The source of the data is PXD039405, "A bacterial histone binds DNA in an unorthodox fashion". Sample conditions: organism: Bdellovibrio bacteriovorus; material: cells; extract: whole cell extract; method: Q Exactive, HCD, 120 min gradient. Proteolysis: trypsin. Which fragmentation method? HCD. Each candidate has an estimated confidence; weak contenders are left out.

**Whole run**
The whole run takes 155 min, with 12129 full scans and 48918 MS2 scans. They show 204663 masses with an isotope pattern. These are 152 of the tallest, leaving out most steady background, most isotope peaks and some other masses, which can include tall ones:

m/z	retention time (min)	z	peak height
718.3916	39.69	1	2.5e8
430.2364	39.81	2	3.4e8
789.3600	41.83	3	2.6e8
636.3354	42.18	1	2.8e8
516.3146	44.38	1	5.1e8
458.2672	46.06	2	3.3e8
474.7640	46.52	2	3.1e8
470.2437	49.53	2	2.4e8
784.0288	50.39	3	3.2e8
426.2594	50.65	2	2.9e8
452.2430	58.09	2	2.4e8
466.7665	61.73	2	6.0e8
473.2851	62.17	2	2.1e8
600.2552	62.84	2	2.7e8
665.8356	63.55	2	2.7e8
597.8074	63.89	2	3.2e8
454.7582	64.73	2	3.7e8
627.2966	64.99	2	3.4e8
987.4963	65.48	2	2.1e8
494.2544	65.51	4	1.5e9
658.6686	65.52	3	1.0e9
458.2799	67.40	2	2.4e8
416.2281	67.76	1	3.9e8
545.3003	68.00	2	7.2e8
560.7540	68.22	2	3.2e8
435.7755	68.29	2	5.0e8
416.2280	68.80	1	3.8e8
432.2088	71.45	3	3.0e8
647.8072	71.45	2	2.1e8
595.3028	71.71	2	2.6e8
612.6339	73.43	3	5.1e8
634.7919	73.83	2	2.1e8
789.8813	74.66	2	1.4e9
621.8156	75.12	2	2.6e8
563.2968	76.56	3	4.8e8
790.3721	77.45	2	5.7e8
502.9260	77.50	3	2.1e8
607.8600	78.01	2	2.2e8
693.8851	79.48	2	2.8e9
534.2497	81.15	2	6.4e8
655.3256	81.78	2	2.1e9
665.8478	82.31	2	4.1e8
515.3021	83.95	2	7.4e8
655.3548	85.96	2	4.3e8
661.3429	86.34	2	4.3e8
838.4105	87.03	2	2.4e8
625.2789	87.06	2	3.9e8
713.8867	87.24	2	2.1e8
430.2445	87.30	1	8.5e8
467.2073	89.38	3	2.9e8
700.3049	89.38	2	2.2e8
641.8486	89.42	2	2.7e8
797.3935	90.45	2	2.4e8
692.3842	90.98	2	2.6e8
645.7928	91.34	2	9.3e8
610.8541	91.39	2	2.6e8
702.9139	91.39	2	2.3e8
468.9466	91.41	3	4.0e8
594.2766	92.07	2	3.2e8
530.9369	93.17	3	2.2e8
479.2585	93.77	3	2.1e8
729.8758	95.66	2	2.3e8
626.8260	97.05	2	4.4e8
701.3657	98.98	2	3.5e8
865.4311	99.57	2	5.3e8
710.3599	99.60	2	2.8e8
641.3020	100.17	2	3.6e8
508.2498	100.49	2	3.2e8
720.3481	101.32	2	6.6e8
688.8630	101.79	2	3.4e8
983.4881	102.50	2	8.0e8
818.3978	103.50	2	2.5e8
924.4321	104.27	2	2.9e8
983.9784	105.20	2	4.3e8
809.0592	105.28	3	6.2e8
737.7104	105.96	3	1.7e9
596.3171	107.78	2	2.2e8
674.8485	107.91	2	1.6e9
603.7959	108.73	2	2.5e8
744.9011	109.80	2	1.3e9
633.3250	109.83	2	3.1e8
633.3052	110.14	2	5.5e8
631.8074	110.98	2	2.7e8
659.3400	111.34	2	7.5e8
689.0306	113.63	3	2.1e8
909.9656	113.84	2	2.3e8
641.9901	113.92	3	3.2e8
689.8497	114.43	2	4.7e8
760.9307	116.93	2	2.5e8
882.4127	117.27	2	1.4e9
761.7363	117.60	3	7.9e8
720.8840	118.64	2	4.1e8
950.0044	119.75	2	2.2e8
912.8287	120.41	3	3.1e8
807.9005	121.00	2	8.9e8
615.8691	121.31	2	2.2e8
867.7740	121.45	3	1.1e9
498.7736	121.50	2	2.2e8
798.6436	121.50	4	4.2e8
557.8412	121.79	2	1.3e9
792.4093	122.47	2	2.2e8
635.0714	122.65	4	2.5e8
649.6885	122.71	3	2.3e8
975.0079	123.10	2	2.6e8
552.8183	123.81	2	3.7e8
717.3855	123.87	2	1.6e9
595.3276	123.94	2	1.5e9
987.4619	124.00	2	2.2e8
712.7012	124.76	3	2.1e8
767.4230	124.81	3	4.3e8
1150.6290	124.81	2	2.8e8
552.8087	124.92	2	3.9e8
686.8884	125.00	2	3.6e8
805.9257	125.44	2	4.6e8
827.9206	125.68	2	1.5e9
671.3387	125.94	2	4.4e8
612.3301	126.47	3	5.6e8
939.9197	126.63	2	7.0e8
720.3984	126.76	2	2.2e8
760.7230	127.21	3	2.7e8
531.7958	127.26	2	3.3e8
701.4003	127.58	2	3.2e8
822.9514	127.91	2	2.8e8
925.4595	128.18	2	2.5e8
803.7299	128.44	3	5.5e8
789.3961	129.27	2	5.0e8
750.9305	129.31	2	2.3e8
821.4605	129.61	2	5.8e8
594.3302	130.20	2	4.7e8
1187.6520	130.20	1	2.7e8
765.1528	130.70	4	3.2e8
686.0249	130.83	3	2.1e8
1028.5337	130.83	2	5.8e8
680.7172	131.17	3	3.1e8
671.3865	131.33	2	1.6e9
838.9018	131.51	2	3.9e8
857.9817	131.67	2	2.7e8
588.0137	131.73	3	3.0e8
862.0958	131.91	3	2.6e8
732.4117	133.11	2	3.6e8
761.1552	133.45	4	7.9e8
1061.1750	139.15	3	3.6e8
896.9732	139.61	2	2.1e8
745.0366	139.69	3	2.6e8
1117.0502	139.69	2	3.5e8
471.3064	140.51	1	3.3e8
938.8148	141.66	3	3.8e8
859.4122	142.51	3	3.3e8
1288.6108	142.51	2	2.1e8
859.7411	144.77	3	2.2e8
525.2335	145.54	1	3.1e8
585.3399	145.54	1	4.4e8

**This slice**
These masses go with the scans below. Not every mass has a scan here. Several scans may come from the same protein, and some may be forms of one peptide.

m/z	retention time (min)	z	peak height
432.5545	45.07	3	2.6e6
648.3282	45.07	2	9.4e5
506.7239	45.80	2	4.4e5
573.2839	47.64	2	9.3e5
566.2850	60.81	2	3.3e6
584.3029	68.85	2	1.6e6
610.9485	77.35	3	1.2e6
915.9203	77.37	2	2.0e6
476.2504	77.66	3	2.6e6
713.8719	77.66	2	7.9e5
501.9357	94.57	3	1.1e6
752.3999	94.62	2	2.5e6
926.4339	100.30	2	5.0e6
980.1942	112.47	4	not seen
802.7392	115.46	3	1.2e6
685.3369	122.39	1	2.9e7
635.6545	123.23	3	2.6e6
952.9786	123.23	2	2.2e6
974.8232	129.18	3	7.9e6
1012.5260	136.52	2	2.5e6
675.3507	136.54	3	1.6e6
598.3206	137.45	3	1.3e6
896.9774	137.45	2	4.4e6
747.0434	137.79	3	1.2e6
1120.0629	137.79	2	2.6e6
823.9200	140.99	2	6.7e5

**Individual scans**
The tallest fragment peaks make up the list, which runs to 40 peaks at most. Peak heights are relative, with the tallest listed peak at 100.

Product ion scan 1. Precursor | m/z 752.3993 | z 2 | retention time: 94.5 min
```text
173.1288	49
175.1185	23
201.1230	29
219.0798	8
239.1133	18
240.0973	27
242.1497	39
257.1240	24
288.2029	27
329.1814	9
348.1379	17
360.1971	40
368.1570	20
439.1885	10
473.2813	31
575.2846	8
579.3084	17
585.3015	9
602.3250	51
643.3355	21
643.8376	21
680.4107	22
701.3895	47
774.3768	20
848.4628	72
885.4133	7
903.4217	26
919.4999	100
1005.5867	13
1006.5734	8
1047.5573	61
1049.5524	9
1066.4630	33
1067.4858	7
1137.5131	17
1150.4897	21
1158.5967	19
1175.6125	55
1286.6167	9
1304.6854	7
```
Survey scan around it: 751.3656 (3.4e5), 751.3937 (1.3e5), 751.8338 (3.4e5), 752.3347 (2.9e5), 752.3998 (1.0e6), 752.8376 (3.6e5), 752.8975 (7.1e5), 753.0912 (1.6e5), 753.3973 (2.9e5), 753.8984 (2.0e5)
What each peak is: {"175.12": "y(1)", "360.20": "y(3)", "473.28": "y(4)", "602.33": "y(5)", "701.39": "y(6)", "848.46": "y(7)", "919.50": "y(8)", "1047.56": "y(9)", "1175.61": "y(10)", "201.12": "b(2)", "329.18": "b(3)", "585.30": "b(5)", "1158.60": "y(10)-NH3", "579.31": "y(10)-H2O++", "643.34": "y(11)-H2O++", "173.13": "a(2)", "242.15": "LQ internal", "257.12": "QQ internal", "643.84": "y(11)-H2O++ isotope"}
Possible identities:
* SLQQQAFVEIGQR [confident, 99%]
Source protein: Uncharacterized RNA methyltransferase Bd2056 (Bd2056, Q6MLF5)

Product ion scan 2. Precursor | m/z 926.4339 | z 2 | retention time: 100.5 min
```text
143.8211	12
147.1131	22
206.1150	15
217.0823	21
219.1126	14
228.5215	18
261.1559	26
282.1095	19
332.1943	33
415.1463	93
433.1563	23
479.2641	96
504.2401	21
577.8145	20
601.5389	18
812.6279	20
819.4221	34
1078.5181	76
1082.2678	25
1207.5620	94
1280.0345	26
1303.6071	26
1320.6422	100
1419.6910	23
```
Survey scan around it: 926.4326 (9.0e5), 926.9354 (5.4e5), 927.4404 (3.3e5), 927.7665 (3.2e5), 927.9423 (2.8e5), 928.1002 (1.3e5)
What each peak is: {"147.11": "y(1)", "261.16": "y(2)", "332.19": "y(3)", "479.26": "y(4)", "1078.52": "y(9)", "1207.56": "y(10)", "1320.64": "y(11)", "217.08": "b(2)", "433.16": "b(4)", "1303.61": "y(11)-NH3", "415.15": "b(4)-H2O", "219.11": "FA internal"}
Possible identities:
* ESTDVLEEQDQVFANK [confident, 99%]
Source protein: Cell wall-binding protein associated metalloendopeptidase (Bd0398, Q6MQR2)

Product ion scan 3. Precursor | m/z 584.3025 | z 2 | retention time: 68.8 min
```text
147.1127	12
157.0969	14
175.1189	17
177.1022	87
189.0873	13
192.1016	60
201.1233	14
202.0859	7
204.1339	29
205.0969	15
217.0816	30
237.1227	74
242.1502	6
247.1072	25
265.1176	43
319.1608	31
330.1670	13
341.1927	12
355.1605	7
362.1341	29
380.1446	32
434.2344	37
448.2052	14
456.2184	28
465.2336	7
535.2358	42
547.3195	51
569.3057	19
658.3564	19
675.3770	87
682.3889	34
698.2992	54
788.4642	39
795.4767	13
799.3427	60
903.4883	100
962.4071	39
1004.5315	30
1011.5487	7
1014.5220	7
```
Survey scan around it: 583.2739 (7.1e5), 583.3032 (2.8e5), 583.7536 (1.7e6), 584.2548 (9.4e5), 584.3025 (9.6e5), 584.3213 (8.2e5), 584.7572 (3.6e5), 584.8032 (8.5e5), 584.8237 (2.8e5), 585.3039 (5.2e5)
What each peak is: {"175.12": "y(1)", "434.23": "y(4)", "547.32": "y(5)", "675.38": "y(6)", "788.46": "y(7)", "903.49": "y(8)", "1004.53": "y(9)", "265.12": "b(2)", "380.14": "b(3)", "658.36": "y(6)-NH3", "247.11": "b(2)-H2O", "362.13": "b(3)-H2O", "237.12": "a(2)", "189.09": "ST internal", "201.12": "LS internal", "217.08": "TD internal", "242.15": "IQ internal", "330.17": "TDI internal"}
Possible identities:
* YTDIQLSTAR [confident, 99%]
Source protein: CUB domain-containing protein (Bd1247, Q6MNK4)
Looks chimeric with: GFYTYSEDGK, 2+, precursor 583.75. Ions: y(1) 147.11, y(2) 204.13, b(2) 205.10, y(3) 319.16, y(4) 448.21, y(5) 535.24, y(6) 698.30, y(7) 799.34, y(8) 962.41

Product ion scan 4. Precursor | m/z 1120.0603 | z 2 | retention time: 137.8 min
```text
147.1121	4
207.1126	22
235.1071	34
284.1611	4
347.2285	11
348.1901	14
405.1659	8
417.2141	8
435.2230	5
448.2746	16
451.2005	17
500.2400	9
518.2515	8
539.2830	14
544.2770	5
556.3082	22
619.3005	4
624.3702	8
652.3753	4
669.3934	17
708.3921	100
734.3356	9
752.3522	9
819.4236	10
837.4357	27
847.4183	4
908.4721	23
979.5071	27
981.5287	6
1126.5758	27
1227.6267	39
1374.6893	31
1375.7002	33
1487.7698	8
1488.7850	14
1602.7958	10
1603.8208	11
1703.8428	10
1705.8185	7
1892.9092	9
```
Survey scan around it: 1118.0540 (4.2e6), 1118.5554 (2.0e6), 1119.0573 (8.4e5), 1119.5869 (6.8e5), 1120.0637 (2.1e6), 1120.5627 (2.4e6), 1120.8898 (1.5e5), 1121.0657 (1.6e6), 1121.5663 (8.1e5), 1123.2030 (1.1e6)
What each peak is: {"147.11": "y(1)", "347.23": "y(3)", "448.27": "y(4)", "708.39": "y(6)", "837.44": "y(7)", "908.47": "y(8)", "979.51": "y(9)", "1126.58": "y(10)", "1227.63": "y(11)", "1374.69": "y(12)", "1487.77": "y(13)", "1602.80": "y(14)", "1703.84": "y(15)", "235.11": "b(2)", "348.19": "b(3)", "435.22": "b(4)", "752.35": "b(7)", "1892.91": "b(17)", "819.42": "y(7)-H2O", "417.21": "b(4)-H2O", "518.25": "b(5)-H2O", "619.30": "b(6)-H2O", "734.34": "b(7)-H2O", "847.42": "b(8)-H2O", "207.11": "a(2)", "1375.70": "y(12) isotope", "1488.79": "y(13) isotope"}
Possible identities:
* SFISTTDLFTFAAEPYTSLK [confident, 99%]
Source protein: CUB domain-containing protein (Bd1247, Q6MNK4)

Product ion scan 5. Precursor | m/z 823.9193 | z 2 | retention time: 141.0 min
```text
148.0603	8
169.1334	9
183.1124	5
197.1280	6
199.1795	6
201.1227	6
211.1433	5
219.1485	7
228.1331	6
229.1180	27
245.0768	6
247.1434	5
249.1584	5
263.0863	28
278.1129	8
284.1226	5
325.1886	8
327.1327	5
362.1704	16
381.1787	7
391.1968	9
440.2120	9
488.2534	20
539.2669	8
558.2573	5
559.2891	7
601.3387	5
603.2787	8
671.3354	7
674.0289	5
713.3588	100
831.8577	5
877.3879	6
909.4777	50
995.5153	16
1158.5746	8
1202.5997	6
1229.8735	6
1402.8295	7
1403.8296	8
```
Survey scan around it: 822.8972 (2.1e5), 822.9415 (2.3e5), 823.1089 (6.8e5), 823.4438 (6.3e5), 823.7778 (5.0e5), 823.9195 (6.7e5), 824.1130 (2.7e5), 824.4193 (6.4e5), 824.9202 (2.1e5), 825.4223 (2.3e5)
What each peak is: {"148.06": "y(1)", "263.09": "y(2)", "228.13": "b(2)", "671.34": "b(7)", "995.52": "b(10)", "1158.57": "b(11)", "245.08": "y(2)-H2O", "440.21": "b(5)-NH3"}
Possible identities:
* INGTAVDPINYILDE [fairly confident, 90%]
Source protein: Cell wall-binding protein associated metalloendopeptidase (Bd0398, Q6MQR2)

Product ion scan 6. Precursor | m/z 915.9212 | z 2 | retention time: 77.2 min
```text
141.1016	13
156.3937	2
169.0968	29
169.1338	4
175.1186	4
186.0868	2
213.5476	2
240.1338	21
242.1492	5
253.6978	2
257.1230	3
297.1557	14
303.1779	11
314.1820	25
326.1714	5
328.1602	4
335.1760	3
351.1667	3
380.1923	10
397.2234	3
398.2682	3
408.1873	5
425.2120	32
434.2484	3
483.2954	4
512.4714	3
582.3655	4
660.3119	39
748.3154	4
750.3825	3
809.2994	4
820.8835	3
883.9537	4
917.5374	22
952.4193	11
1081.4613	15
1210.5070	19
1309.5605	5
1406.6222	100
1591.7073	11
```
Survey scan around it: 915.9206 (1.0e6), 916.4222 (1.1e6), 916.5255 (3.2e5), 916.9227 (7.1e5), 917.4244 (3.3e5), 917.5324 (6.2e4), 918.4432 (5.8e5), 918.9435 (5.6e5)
What each peak is: {"175.12": "y(1)", "303.18": "y(2)", "660.31": "y(5)", "952.42": "y(7)", "1081.46": "y(8)", "1210.51": "y(9)", "1309.56": "y(10)", "1406.62": "y(11)", "1591.71": "y(13)", "169.10": "b(2)", "240.13": "b(3)", "297.16": "b(4)", "425.21": "b(5)", "750.38": "b(8)", "408.19": "b(5)-NH3", "141.10": "a(2)", "186.09": "GQ internal", "257.12": "AGQ internal", "326.17": "PVE internal", "328.16": "AAGQ internal"}
Possible identities:
* PAAGQPVEEYEPMEQR [confident, 99%]
Source protein: Cell wall-binding protein associated metalloendopeptidase (Bd0398, Q6MQR2)

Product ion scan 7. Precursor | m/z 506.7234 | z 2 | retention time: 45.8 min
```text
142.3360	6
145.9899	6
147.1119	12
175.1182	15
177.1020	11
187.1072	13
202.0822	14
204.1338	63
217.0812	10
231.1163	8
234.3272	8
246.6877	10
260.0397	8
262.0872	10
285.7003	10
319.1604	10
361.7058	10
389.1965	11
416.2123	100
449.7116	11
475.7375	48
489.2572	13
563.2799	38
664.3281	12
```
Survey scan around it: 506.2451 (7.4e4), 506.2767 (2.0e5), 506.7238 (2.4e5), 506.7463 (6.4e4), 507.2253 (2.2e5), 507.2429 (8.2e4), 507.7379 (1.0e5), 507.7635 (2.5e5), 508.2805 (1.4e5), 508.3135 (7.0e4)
What each peak is: {"147.11": "y(1)", "204.13": "y(2)", "319.16": "y(3)", "416.21": "y(4)", "563.28": "y(5)", "664.33": "y(6)", "202.08": "b(2)", "187.11": "y(2)-NH3", "262.09": "NM[+15.9949] internal"}
Possible identities:
* SNM[+15.9949]TFPDGK [confident, 99%]
Source protein: CUB domain-containing protein (Bd1247, Q6MNK4)

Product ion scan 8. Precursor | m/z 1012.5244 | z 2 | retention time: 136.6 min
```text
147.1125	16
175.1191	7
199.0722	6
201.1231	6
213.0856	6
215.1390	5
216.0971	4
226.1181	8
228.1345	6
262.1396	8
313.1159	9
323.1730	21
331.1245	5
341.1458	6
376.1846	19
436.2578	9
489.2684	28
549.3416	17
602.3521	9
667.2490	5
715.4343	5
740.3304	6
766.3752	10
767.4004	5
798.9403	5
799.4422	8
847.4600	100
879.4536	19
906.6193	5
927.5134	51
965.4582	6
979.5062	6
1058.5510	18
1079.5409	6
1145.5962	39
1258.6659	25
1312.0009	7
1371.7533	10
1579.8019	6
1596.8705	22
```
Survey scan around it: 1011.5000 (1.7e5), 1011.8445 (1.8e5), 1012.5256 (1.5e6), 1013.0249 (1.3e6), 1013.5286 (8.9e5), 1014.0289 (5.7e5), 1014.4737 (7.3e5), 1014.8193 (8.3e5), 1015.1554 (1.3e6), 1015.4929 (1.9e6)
What each peak is: {"147.11": "y(1)", "262.14": "y(2)", "376.18": "y(3)", "489.27": "y(4)", "602.35": "y(5)", "715.43": "y(6)", "927.51": "y(8)", "1058.55": "y(9)", "1145.60": "y(10)", "1258.67": "y(11)", "1371.75": "y(12)", "1596.87": "y(14)", "798.94": "y(14)++", "847.46": "y(15)++", "331.12": "b(3)", "766.38": "b(7)", "879.45": "b(8)", "199.07": "b(2)-H2O", "313.12": "b(3)-H2O", "201.12": "LS internal", "213.09": "PD internal", "216.10": "TN internal", "226.12": "PQ internal", "228.13": "LN internal", "323.17": "PPQ internal", "436.26": "PPQL internal", "549.34": "PPQLL internal", "799.44": "y(14)++ isotope"}
Possible identities:
* DTNPPQLLSMPDIILNDK [confident, 99%]
Source protein: CUB domain-containing protein (Bd1247, Q6MNK4)

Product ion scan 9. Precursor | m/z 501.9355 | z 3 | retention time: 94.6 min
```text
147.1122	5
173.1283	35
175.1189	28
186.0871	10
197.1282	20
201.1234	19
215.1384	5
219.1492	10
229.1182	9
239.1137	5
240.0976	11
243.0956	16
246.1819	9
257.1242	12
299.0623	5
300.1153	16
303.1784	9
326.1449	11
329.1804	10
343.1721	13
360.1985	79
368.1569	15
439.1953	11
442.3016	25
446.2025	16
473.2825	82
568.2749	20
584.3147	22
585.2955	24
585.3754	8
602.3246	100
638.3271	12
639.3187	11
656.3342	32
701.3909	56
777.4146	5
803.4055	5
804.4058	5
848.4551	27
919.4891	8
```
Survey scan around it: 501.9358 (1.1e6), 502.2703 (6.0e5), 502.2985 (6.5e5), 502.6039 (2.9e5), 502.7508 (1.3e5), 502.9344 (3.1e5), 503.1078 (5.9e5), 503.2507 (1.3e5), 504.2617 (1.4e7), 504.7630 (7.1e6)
Same neutral mass as scan 1, at another charge and at about the same time. Recurring here: that scan's b(5), y(1), y(3), y(4), y(5), y(6), y(7) and y(8).
What each peak is: {"175.12": "y(1)", "303.18": "y(2)", "360.20": "y(3)", "473.28": "y(4)", "602.32": "y(5)", "701.39": "y(6)", "848.46": "y(7)", "919.49": "y(8)", "201.12": "b(2)", "329.18": "b(3)", "585.30": "b(5)", "656.33": "b(6)", "803.41": "b(7)", "343.17": "y(3)-NH3", "584.31": "y(5)-H2O", "568.27": "b(5)-NH3", "638.33": "b(6)-H2O", "639.32": "b(6)-NH3", "173.13": "a(2)", "186.09": "GQ internal", "229.12": "VE internal", "257.12": "QQ internal"}
Possible identities:
* SLQQQAFVEIGQR [confident, 99%]
Source protein: Uncharacterized RNA methyltransferase Bd2056 (Bd2056, Q6MLF5)

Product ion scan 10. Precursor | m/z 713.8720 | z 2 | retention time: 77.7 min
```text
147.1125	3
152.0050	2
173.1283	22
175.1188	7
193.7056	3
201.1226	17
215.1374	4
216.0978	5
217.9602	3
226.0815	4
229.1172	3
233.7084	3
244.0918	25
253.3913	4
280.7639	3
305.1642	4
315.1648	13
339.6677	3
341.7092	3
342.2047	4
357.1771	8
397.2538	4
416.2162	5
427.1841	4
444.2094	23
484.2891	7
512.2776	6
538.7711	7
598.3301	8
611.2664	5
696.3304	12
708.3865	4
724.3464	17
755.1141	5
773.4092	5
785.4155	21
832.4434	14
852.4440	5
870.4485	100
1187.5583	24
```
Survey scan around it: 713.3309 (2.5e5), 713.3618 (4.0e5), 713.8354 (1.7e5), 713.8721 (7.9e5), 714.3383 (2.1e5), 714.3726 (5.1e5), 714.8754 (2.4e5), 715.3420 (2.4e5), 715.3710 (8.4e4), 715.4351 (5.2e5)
What each peak is: {"147.11": "y(1)", "397.25": "y(3)", "484.29": "y(4)", "773.41": "y(7)", "870.45": "y(8)", "201.12": "b(2)", "315.16": "b(3)", "444.21": "b(4)", "852.44": "y(8)-H2O", "427.18": "b(4)-NH3", "173.13": "a(2)", "416.22": "a(4)", "216.10": "NE-CO internal", "226.08": "NE-H2O internal", "244.09": "NE internal", "357.18": "LNE internal"}
Possible identities:
* SLNELPASMSHLK [confident, 99%]
Source protein: Uncharacterized RNA methyltransferase Bd2056 (Bd2056, Q6MLF5)

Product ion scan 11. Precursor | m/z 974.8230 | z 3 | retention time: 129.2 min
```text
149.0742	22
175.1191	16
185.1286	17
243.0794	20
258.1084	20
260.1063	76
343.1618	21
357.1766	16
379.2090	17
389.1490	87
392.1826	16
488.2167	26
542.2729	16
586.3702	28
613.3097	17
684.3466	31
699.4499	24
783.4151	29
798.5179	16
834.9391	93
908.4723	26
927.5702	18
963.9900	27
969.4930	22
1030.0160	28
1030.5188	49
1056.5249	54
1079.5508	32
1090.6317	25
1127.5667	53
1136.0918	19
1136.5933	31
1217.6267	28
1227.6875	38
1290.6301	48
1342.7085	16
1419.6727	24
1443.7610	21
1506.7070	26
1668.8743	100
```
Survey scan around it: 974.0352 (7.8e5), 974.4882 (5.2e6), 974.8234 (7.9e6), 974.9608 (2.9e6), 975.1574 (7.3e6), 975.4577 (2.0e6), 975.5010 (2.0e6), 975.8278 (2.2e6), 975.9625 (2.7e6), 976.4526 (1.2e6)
What each peak is: {"175.12": "y(1)", "586.37": "y(5)", "699.45": "y(6)", "798.52": "y(7)", "927.57": "y(8)", "1090.63": "y(9)", "1227.69": "y(10)", "1342.71": "y(11)", "1443.76": "y(12)", "1668.87": "y(14)", "834.94": "y(14)++", "908.47": "y(15)++", "1030.02": "y(17)++", "1079.55": "y(18)++", "1136.09": "y(19)++", "1217.63": "y(20)++", "260.11": "b(2)", "389.15": "b(3)", "488.22": "b(4)", "963.99": "y(16)-NH3++", "1127.57": "y(19)-NH3++", "243.08": "b(2)-NH3", "258.11": "QE internal", "343.16": "VDQ internal", "357.18": "QEV internal", "392.18": "EVY internal", "1030.52": "y(17)++ isotope", "1136.59": "y(19)++ isotope"}
Possible identities:
* MQEVYIVDQFPQTDHYEVLGLLQR at M+1 [confident, 99%]
Source protein: Uncharacterized RNA methyltransferase Bd2056 (Bd2056, Q6MLF5)

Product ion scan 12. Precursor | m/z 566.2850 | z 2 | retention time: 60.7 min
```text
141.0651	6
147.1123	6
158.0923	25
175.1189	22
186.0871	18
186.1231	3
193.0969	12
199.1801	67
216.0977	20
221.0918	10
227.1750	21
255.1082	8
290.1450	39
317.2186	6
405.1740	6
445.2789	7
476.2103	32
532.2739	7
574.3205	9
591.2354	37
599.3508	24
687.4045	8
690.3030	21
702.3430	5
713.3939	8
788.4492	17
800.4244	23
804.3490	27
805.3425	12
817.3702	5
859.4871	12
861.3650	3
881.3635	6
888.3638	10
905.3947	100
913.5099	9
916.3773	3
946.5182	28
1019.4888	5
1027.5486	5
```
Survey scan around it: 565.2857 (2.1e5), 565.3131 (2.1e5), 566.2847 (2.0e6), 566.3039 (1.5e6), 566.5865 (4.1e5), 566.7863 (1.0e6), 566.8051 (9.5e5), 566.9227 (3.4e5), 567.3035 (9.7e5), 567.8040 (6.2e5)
What each peak is: {"175.12": "y(1)", "290.15": "y(2)", "405.17": "y(3)", "476.21": "y(4)", "591.24": "y(5)", "690.30": "y(6)", "804.35": "y(7)", "905.39": "y(8)", "227.18": "b(2)", "158.09": "y(1)-NH3", "888.36": "y(8)-NH3", "199.18": "a(2)", "216.10": "TN internal"}
Possible identities:
* LITNVDADDR [confident, 99%]
Source protein: Cell wall-binding protein associated metalloendopeptidase (Bd0398, Q6MQR2)

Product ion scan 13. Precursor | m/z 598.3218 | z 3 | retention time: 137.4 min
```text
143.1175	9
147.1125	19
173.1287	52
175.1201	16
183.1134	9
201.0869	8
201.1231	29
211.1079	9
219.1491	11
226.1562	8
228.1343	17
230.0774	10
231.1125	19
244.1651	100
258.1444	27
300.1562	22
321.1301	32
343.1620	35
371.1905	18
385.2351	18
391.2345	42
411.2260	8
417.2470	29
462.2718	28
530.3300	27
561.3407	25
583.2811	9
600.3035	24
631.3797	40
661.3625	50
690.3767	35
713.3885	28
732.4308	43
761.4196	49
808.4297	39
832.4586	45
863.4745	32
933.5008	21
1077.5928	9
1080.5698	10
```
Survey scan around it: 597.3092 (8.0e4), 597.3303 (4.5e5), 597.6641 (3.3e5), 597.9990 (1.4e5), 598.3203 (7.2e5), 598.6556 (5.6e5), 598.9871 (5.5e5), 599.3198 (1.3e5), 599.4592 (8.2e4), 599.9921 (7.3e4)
What each peak is: {"147.11": "y(1)", "244.17": "y(2)", "391.23": "y(3)", "462.27": "y(4)", "561.34": "y(5)", "690.38": "y(6)", "761.42": "y(7)", "832.46": "y(8)", "933.50": "y(9)", "1080.57": "y(10)", "228.13": "b(2)", "343.16": "b(3)", "600.30": "b(6)", "713.39": "b(7)", "226.16": "y(2)-H2O", "211.11": "b(2)-NH3", "583.28": "b(6)-NH3", "173.13": "LS-CO internal", "183.11": "LS-H2O internal", "201.09": "AE internal", "201.12": "LS internal", "230.08": "ND internal", "258.14": "LSG internal", "300.16": "AEV internal", "371.19": "AAEV internal"}
Possible identities:
* INDLSGLFTAAEVAFPK [confident, 99%]
Source protein: Uncharacterized RNA methyltransferase Bd2056 (Bd2056, Q6MLF5)

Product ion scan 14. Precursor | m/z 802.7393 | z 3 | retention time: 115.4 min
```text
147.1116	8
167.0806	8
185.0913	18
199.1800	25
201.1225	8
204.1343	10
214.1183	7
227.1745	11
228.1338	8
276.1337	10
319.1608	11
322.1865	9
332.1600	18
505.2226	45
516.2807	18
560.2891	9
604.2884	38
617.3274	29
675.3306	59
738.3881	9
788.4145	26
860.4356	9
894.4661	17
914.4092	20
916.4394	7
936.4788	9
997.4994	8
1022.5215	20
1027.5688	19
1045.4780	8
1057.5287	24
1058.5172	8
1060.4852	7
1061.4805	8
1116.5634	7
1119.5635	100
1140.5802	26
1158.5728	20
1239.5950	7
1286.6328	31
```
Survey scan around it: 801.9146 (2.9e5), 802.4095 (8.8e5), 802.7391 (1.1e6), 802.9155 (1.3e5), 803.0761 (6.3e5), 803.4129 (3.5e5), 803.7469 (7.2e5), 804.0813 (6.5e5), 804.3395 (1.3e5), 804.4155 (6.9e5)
What each peak is: {"147.11": "y(1)", "204.13": "y(2)", "319.16": "y(3)", "505.22": "y(5)", "604.29": "y(6)", "675.33": "y(7)", "788.41": "y(8)", "1022.52": "y(10)", "1119.56": "y(11)", "560.29": "y(11)++", "227.17": "b(2)", "894.47": "b(9)", "1057.53": "b(10)", "1158.57": "b(11)", "1286.63": "b(12)", "1140.58": "b(11)-H2O", "199.18": "a(2)", "167.08": "PS-H2O internal", "185.09": "PS internal", "201.12": "LS internal", "322.19": "IAH internal", "332.16": "PSF internal", "516.28": "PSFLA internal"}
Possible identities:
* ILSIAHGSDYTQPSFLAVADDGK at M+1 [confident, 99%]
Source protein: CUB domain-containing protein (Bd1247, Q6MNK4)

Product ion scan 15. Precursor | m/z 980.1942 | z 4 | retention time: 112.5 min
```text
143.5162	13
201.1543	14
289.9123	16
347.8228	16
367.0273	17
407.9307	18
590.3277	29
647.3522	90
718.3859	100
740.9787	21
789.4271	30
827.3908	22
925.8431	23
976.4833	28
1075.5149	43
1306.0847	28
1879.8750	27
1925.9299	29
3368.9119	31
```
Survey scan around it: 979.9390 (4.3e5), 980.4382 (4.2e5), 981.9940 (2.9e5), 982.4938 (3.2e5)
What each peak is: none made
Possible identities: no peptide assigned

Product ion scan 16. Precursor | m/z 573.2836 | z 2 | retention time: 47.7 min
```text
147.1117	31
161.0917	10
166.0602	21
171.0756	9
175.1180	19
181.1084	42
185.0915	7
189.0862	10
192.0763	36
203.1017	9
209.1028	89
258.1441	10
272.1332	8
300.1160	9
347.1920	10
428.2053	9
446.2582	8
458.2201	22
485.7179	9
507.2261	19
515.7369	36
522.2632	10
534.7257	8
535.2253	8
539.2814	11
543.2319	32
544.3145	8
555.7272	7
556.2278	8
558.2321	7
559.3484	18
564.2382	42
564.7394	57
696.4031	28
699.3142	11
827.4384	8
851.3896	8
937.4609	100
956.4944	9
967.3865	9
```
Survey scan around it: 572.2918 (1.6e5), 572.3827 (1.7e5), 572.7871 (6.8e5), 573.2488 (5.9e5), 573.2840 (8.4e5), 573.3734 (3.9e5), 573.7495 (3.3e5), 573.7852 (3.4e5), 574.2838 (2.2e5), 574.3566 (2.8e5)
What each peak is: {"147.11": "y(1)", "347.19": "y(3)", "446.26": "y(4)", "559.35": "y(5)", "696.40": "y(6)", "827.44": "y(7)", "956.49": "y(8)", "522.26": "y(9)++", "189.09": "b(2)", "699.31": "b(6)", "258.14": "y(2)-H2O", "171.08": "b(2)-H2O", "300.12": "b(3)-H2O", "161.09": "a(2)"}
Possible identities:
* TSEMHLVAEK at M+1 [fairly confident, 85%]
* something else [doubtful, 15%]

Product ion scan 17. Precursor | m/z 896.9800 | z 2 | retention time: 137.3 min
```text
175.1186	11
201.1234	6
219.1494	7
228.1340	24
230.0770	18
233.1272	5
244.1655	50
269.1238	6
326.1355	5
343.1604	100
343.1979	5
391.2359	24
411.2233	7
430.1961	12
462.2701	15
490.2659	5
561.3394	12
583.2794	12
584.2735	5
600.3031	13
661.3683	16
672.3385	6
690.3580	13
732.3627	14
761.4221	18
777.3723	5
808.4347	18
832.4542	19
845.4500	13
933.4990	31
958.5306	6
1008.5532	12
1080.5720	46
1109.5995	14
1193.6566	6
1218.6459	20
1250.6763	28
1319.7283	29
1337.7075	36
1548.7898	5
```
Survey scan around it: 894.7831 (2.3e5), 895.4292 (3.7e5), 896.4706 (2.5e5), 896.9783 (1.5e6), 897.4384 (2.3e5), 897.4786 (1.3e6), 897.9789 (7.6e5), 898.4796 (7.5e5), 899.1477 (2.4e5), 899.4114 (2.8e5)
Same neutral mass as scan 13, at another charge and at about the same time. Shared peaks include that scan's y(2), y(3), y(4), y(5), y(7), y(8), y(9) and y(10).
What each peak is: {"244.17": "y(2)", "391.24": "y(3)", "462.27": "y(4)", "561.34": "y(5)", "761.42": "y(7)", "832.45": "y(8)", "933.50": "y(9)", "1080.57": "y(10)", "1193.66": "y(11)", "1250.68": "y(12)", "1337.71": "y(13)", "228.13": "b(2)", "343.16": "b(3)", "600.30": "b(6)", "1548.79": "y(15)-NH3", "326.14": "b(3)-NH3", "201.12": "LS internal", "230.08": "ND internal", "430.20": "NDLS internal"}
Possible identities:
* INDLSGLFTAAEVAFPK [confident, 99%]
Source protein: Uncharacterized RNA methyltransferase Bd2056 (Bd2056, Q6MLF5)

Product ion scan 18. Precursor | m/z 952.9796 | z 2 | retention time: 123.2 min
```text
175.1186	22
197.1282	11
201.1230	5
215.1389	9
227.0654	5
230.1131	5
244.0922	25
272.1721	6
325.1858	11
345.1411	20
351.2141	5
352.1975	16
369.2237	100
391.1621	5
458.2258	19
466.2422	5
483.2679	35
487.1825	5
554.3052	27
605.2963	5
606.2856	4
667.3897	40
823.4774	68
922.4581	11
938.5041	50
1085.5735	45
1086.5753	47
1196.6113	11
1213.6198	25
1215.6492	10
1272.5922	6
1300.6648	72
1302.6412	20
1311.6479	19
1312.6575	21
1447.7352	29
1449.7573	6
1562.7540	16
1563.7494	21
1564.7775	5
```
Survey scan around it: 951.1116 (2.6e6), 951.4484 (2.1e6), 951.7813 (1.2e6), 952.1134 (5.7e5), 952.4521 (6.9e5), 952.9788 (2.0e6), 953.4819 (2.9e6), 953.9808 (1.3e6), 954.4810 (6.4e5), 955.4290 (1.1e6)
What each peak is: {"175.12": "y(1)", "272.17": "y(2)", "369.22": "y(3)", "483.27": "y(4)", "554.31": "y(5)", "667.39": "y(6)", "823.48": "y(8)", "938.50": "y(9)", "1085.57": "y(10)", "1213.62": "y(11)", "1300.66": "y(12)", "1447.74": "y(13)", "1562.75": "y(14)", "215.14": "b(2)", "458.23": "b(4)", "605.30": "b(5)", "351.21": "y(3)-H2O", "352.20": "y(3)-NH3", "466.24": "y(4)-NH3", "1196.61": "y(11)-NH3", "197.13": "b(2)-H2O", "325.19": "b(3)-H2O", "230.11": "TQ internal", "244.09": "QD internal", "345.14": "TQD internal", "391.16": "QDF internal", "1086.58": "y(10) isotope", "1563.75": "y(14) isotope"}
Possible identities:
* LTQDFSQFDGVLANPPR [confident, 99%]
Source protein: Uncharacterized RNA methyltransferase Bd2056 (Bd2056, Q6MLF5)

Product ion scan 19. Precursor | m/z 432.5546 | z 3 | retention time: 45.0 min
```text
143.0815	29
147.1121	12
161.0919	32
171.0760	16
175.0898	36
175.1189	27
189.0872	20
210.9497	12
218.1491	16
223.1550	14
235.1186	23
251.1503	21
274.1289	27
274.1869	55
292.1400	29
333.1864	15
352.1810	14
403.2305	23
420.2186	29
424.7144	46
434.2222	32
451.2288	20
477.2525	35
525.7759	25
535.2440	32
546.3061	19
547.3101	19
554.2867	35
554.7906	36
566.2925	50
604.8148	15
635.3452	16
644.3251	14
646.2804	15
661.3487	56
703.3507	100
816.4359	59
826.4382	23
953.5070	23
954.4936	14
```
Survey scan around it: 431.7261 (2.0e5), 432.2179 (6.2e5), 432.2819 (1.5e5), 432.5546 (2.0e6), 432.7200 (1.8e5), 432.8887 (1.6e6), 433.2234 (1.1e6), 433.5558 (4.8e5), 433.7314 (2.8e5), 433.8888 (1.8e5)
What each peak is: {"175.12": "y(1)", "274.19": "y(2)", "403.23": "y(3)", "566.29": "y(4)", "703.35": "y(5)", "352.18": "y(5)++", "816.44": "y(6)", "953.51": "y(7)", "477.25": "y(7)++", "525.78": "y(8)++", "554.29": "y(9)++", "604.81": "y(10)++", "189.09": "b(2)", "171.08": "b(2)-H2O", "161.09": "a(2)", "223.16": "HL-CO internal", "235.12": "PH internal", "251.15": "HL internal", "292.14": "GPH internal", "554.79": "y(9)++ isotope"}
Possible identities:
* STGPHLHYEVR [confident, 99%]
Source protein: Cell wall-binding protein associated metalloendopeptidase (Bd0398, Q6MQR2)

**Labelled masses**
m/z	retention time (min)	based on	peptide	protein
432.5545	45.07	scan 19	STGPHLHYEVR	Cell wall-binding protein associated metalloendopeptidase (Q6MQR2)
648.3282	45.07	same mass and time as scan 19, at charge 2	STGPHLHYEVR	Cell wall-binding protein associated metalloendopeptidase (Q6MQR2)
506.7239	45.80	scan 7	SNM[+15.9949]TFPDGK	CUB domain-containing protein (Q6MNK4)
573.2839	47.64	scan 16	TSEMHLVAEK at M+1	-
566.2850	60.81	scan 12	LITNVDADDR	Cell wall-binding protein associated metalloendopeptidase (Q6MQR2)
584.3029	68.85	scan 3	YTDIQLSTAR	CUB domain-containing protein (Q6MNK4)
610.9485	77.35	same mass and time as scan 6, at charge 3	PAAGQPVEEYEPMEQR	Cell wall-binding protein associated metalloendopeptidase (Q6MQR2)
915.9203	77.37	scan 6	PAAGQPVEEYEPMEQR	Cell wall-binding protein associated metalloendopeptidase (Q6MQR2)
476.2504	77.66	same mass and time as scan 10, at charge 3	SLNELPASMSHLK	Bd2056
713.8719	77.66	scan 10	SLNELPASMSHLK	Bd2056
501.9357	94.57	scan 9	SLQQQAFVEIGQR	Bd2056
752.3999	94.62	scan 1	SLQQQAFVEIGQR	Bd2056
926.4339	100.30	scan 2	ESTDVLEEQDQVFANK	Cell wall-binding protein associated metalloendopeptidase (Q6MQR2)
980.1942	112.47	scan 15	unassigned	-
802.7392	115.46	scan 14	ILSIAHGSDYTQPSFLAVADDGK at M+1	CUB domain-containing protein (Q6MNK4)
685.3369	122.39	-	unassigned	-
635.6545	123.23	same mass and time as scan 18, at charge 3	LTQDFSQFDGVLANPPR	Bd2056
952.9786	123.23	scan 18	LTQDFSQFDGVLANPPR	Bd2056
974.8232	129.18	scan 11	MQEVYIVDQFPQTDHYEVLGLLQR at M+1	Bd2056
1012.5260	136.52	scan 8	DTNPPQLLSMPDIILNDK	CUB domain-containing protein (Q6MNK4)
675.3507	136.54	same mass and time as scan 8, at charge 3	DTNPPQLLSMPDIILNDK	CUB domain-containing protein (Q6MNK4)
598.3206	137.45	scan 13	INDLSGLFTAAEVAFPK	Bd2056
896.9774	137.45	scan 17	INDLSGLFTAAEVAFPK	Bd2056
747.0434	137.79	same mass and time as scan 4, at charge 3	SFISTTDLFTFAAEPYTSLK	CUB domain-containing protein (Q6MNK4)
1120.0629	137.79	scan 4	SFISTTDLFTFAAEPYTSLK	CUB domain-containing protein (Q6MNK4)
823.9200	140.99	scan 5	INGTAVDPINYILDE	Cell wall-binding protein associated metalloendopeptidase (Q6MQR2)

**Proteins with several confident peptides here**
- Scans 1, 9, 10, 11, 13, 17 and 18: 5 peptides of Uncharacterized RNA methyltransferase Bd2056 (Bd2056, Q6MLF5). These scans cover residues 42-58, 158-170, 274-286, 300-316 and 362-385 of its 388 residues.
- Scans 2, 5, 6, 12 and 19: 5 peptides of Cell wall-binding protein associated metalloendopeptidase (Bd0398, Q6MQR2). These scans cover residues 99-108, 118-149 and 309-334 of its 334 residues.
- Scans 3, 4, 7, 8 and 14: 5 peptides of CUB domain-containing protein (Bd1247, Q6MNK4). These scans cover residues 135-152, 170-198, 914-936 and 1420-1429 of its 1595 residues.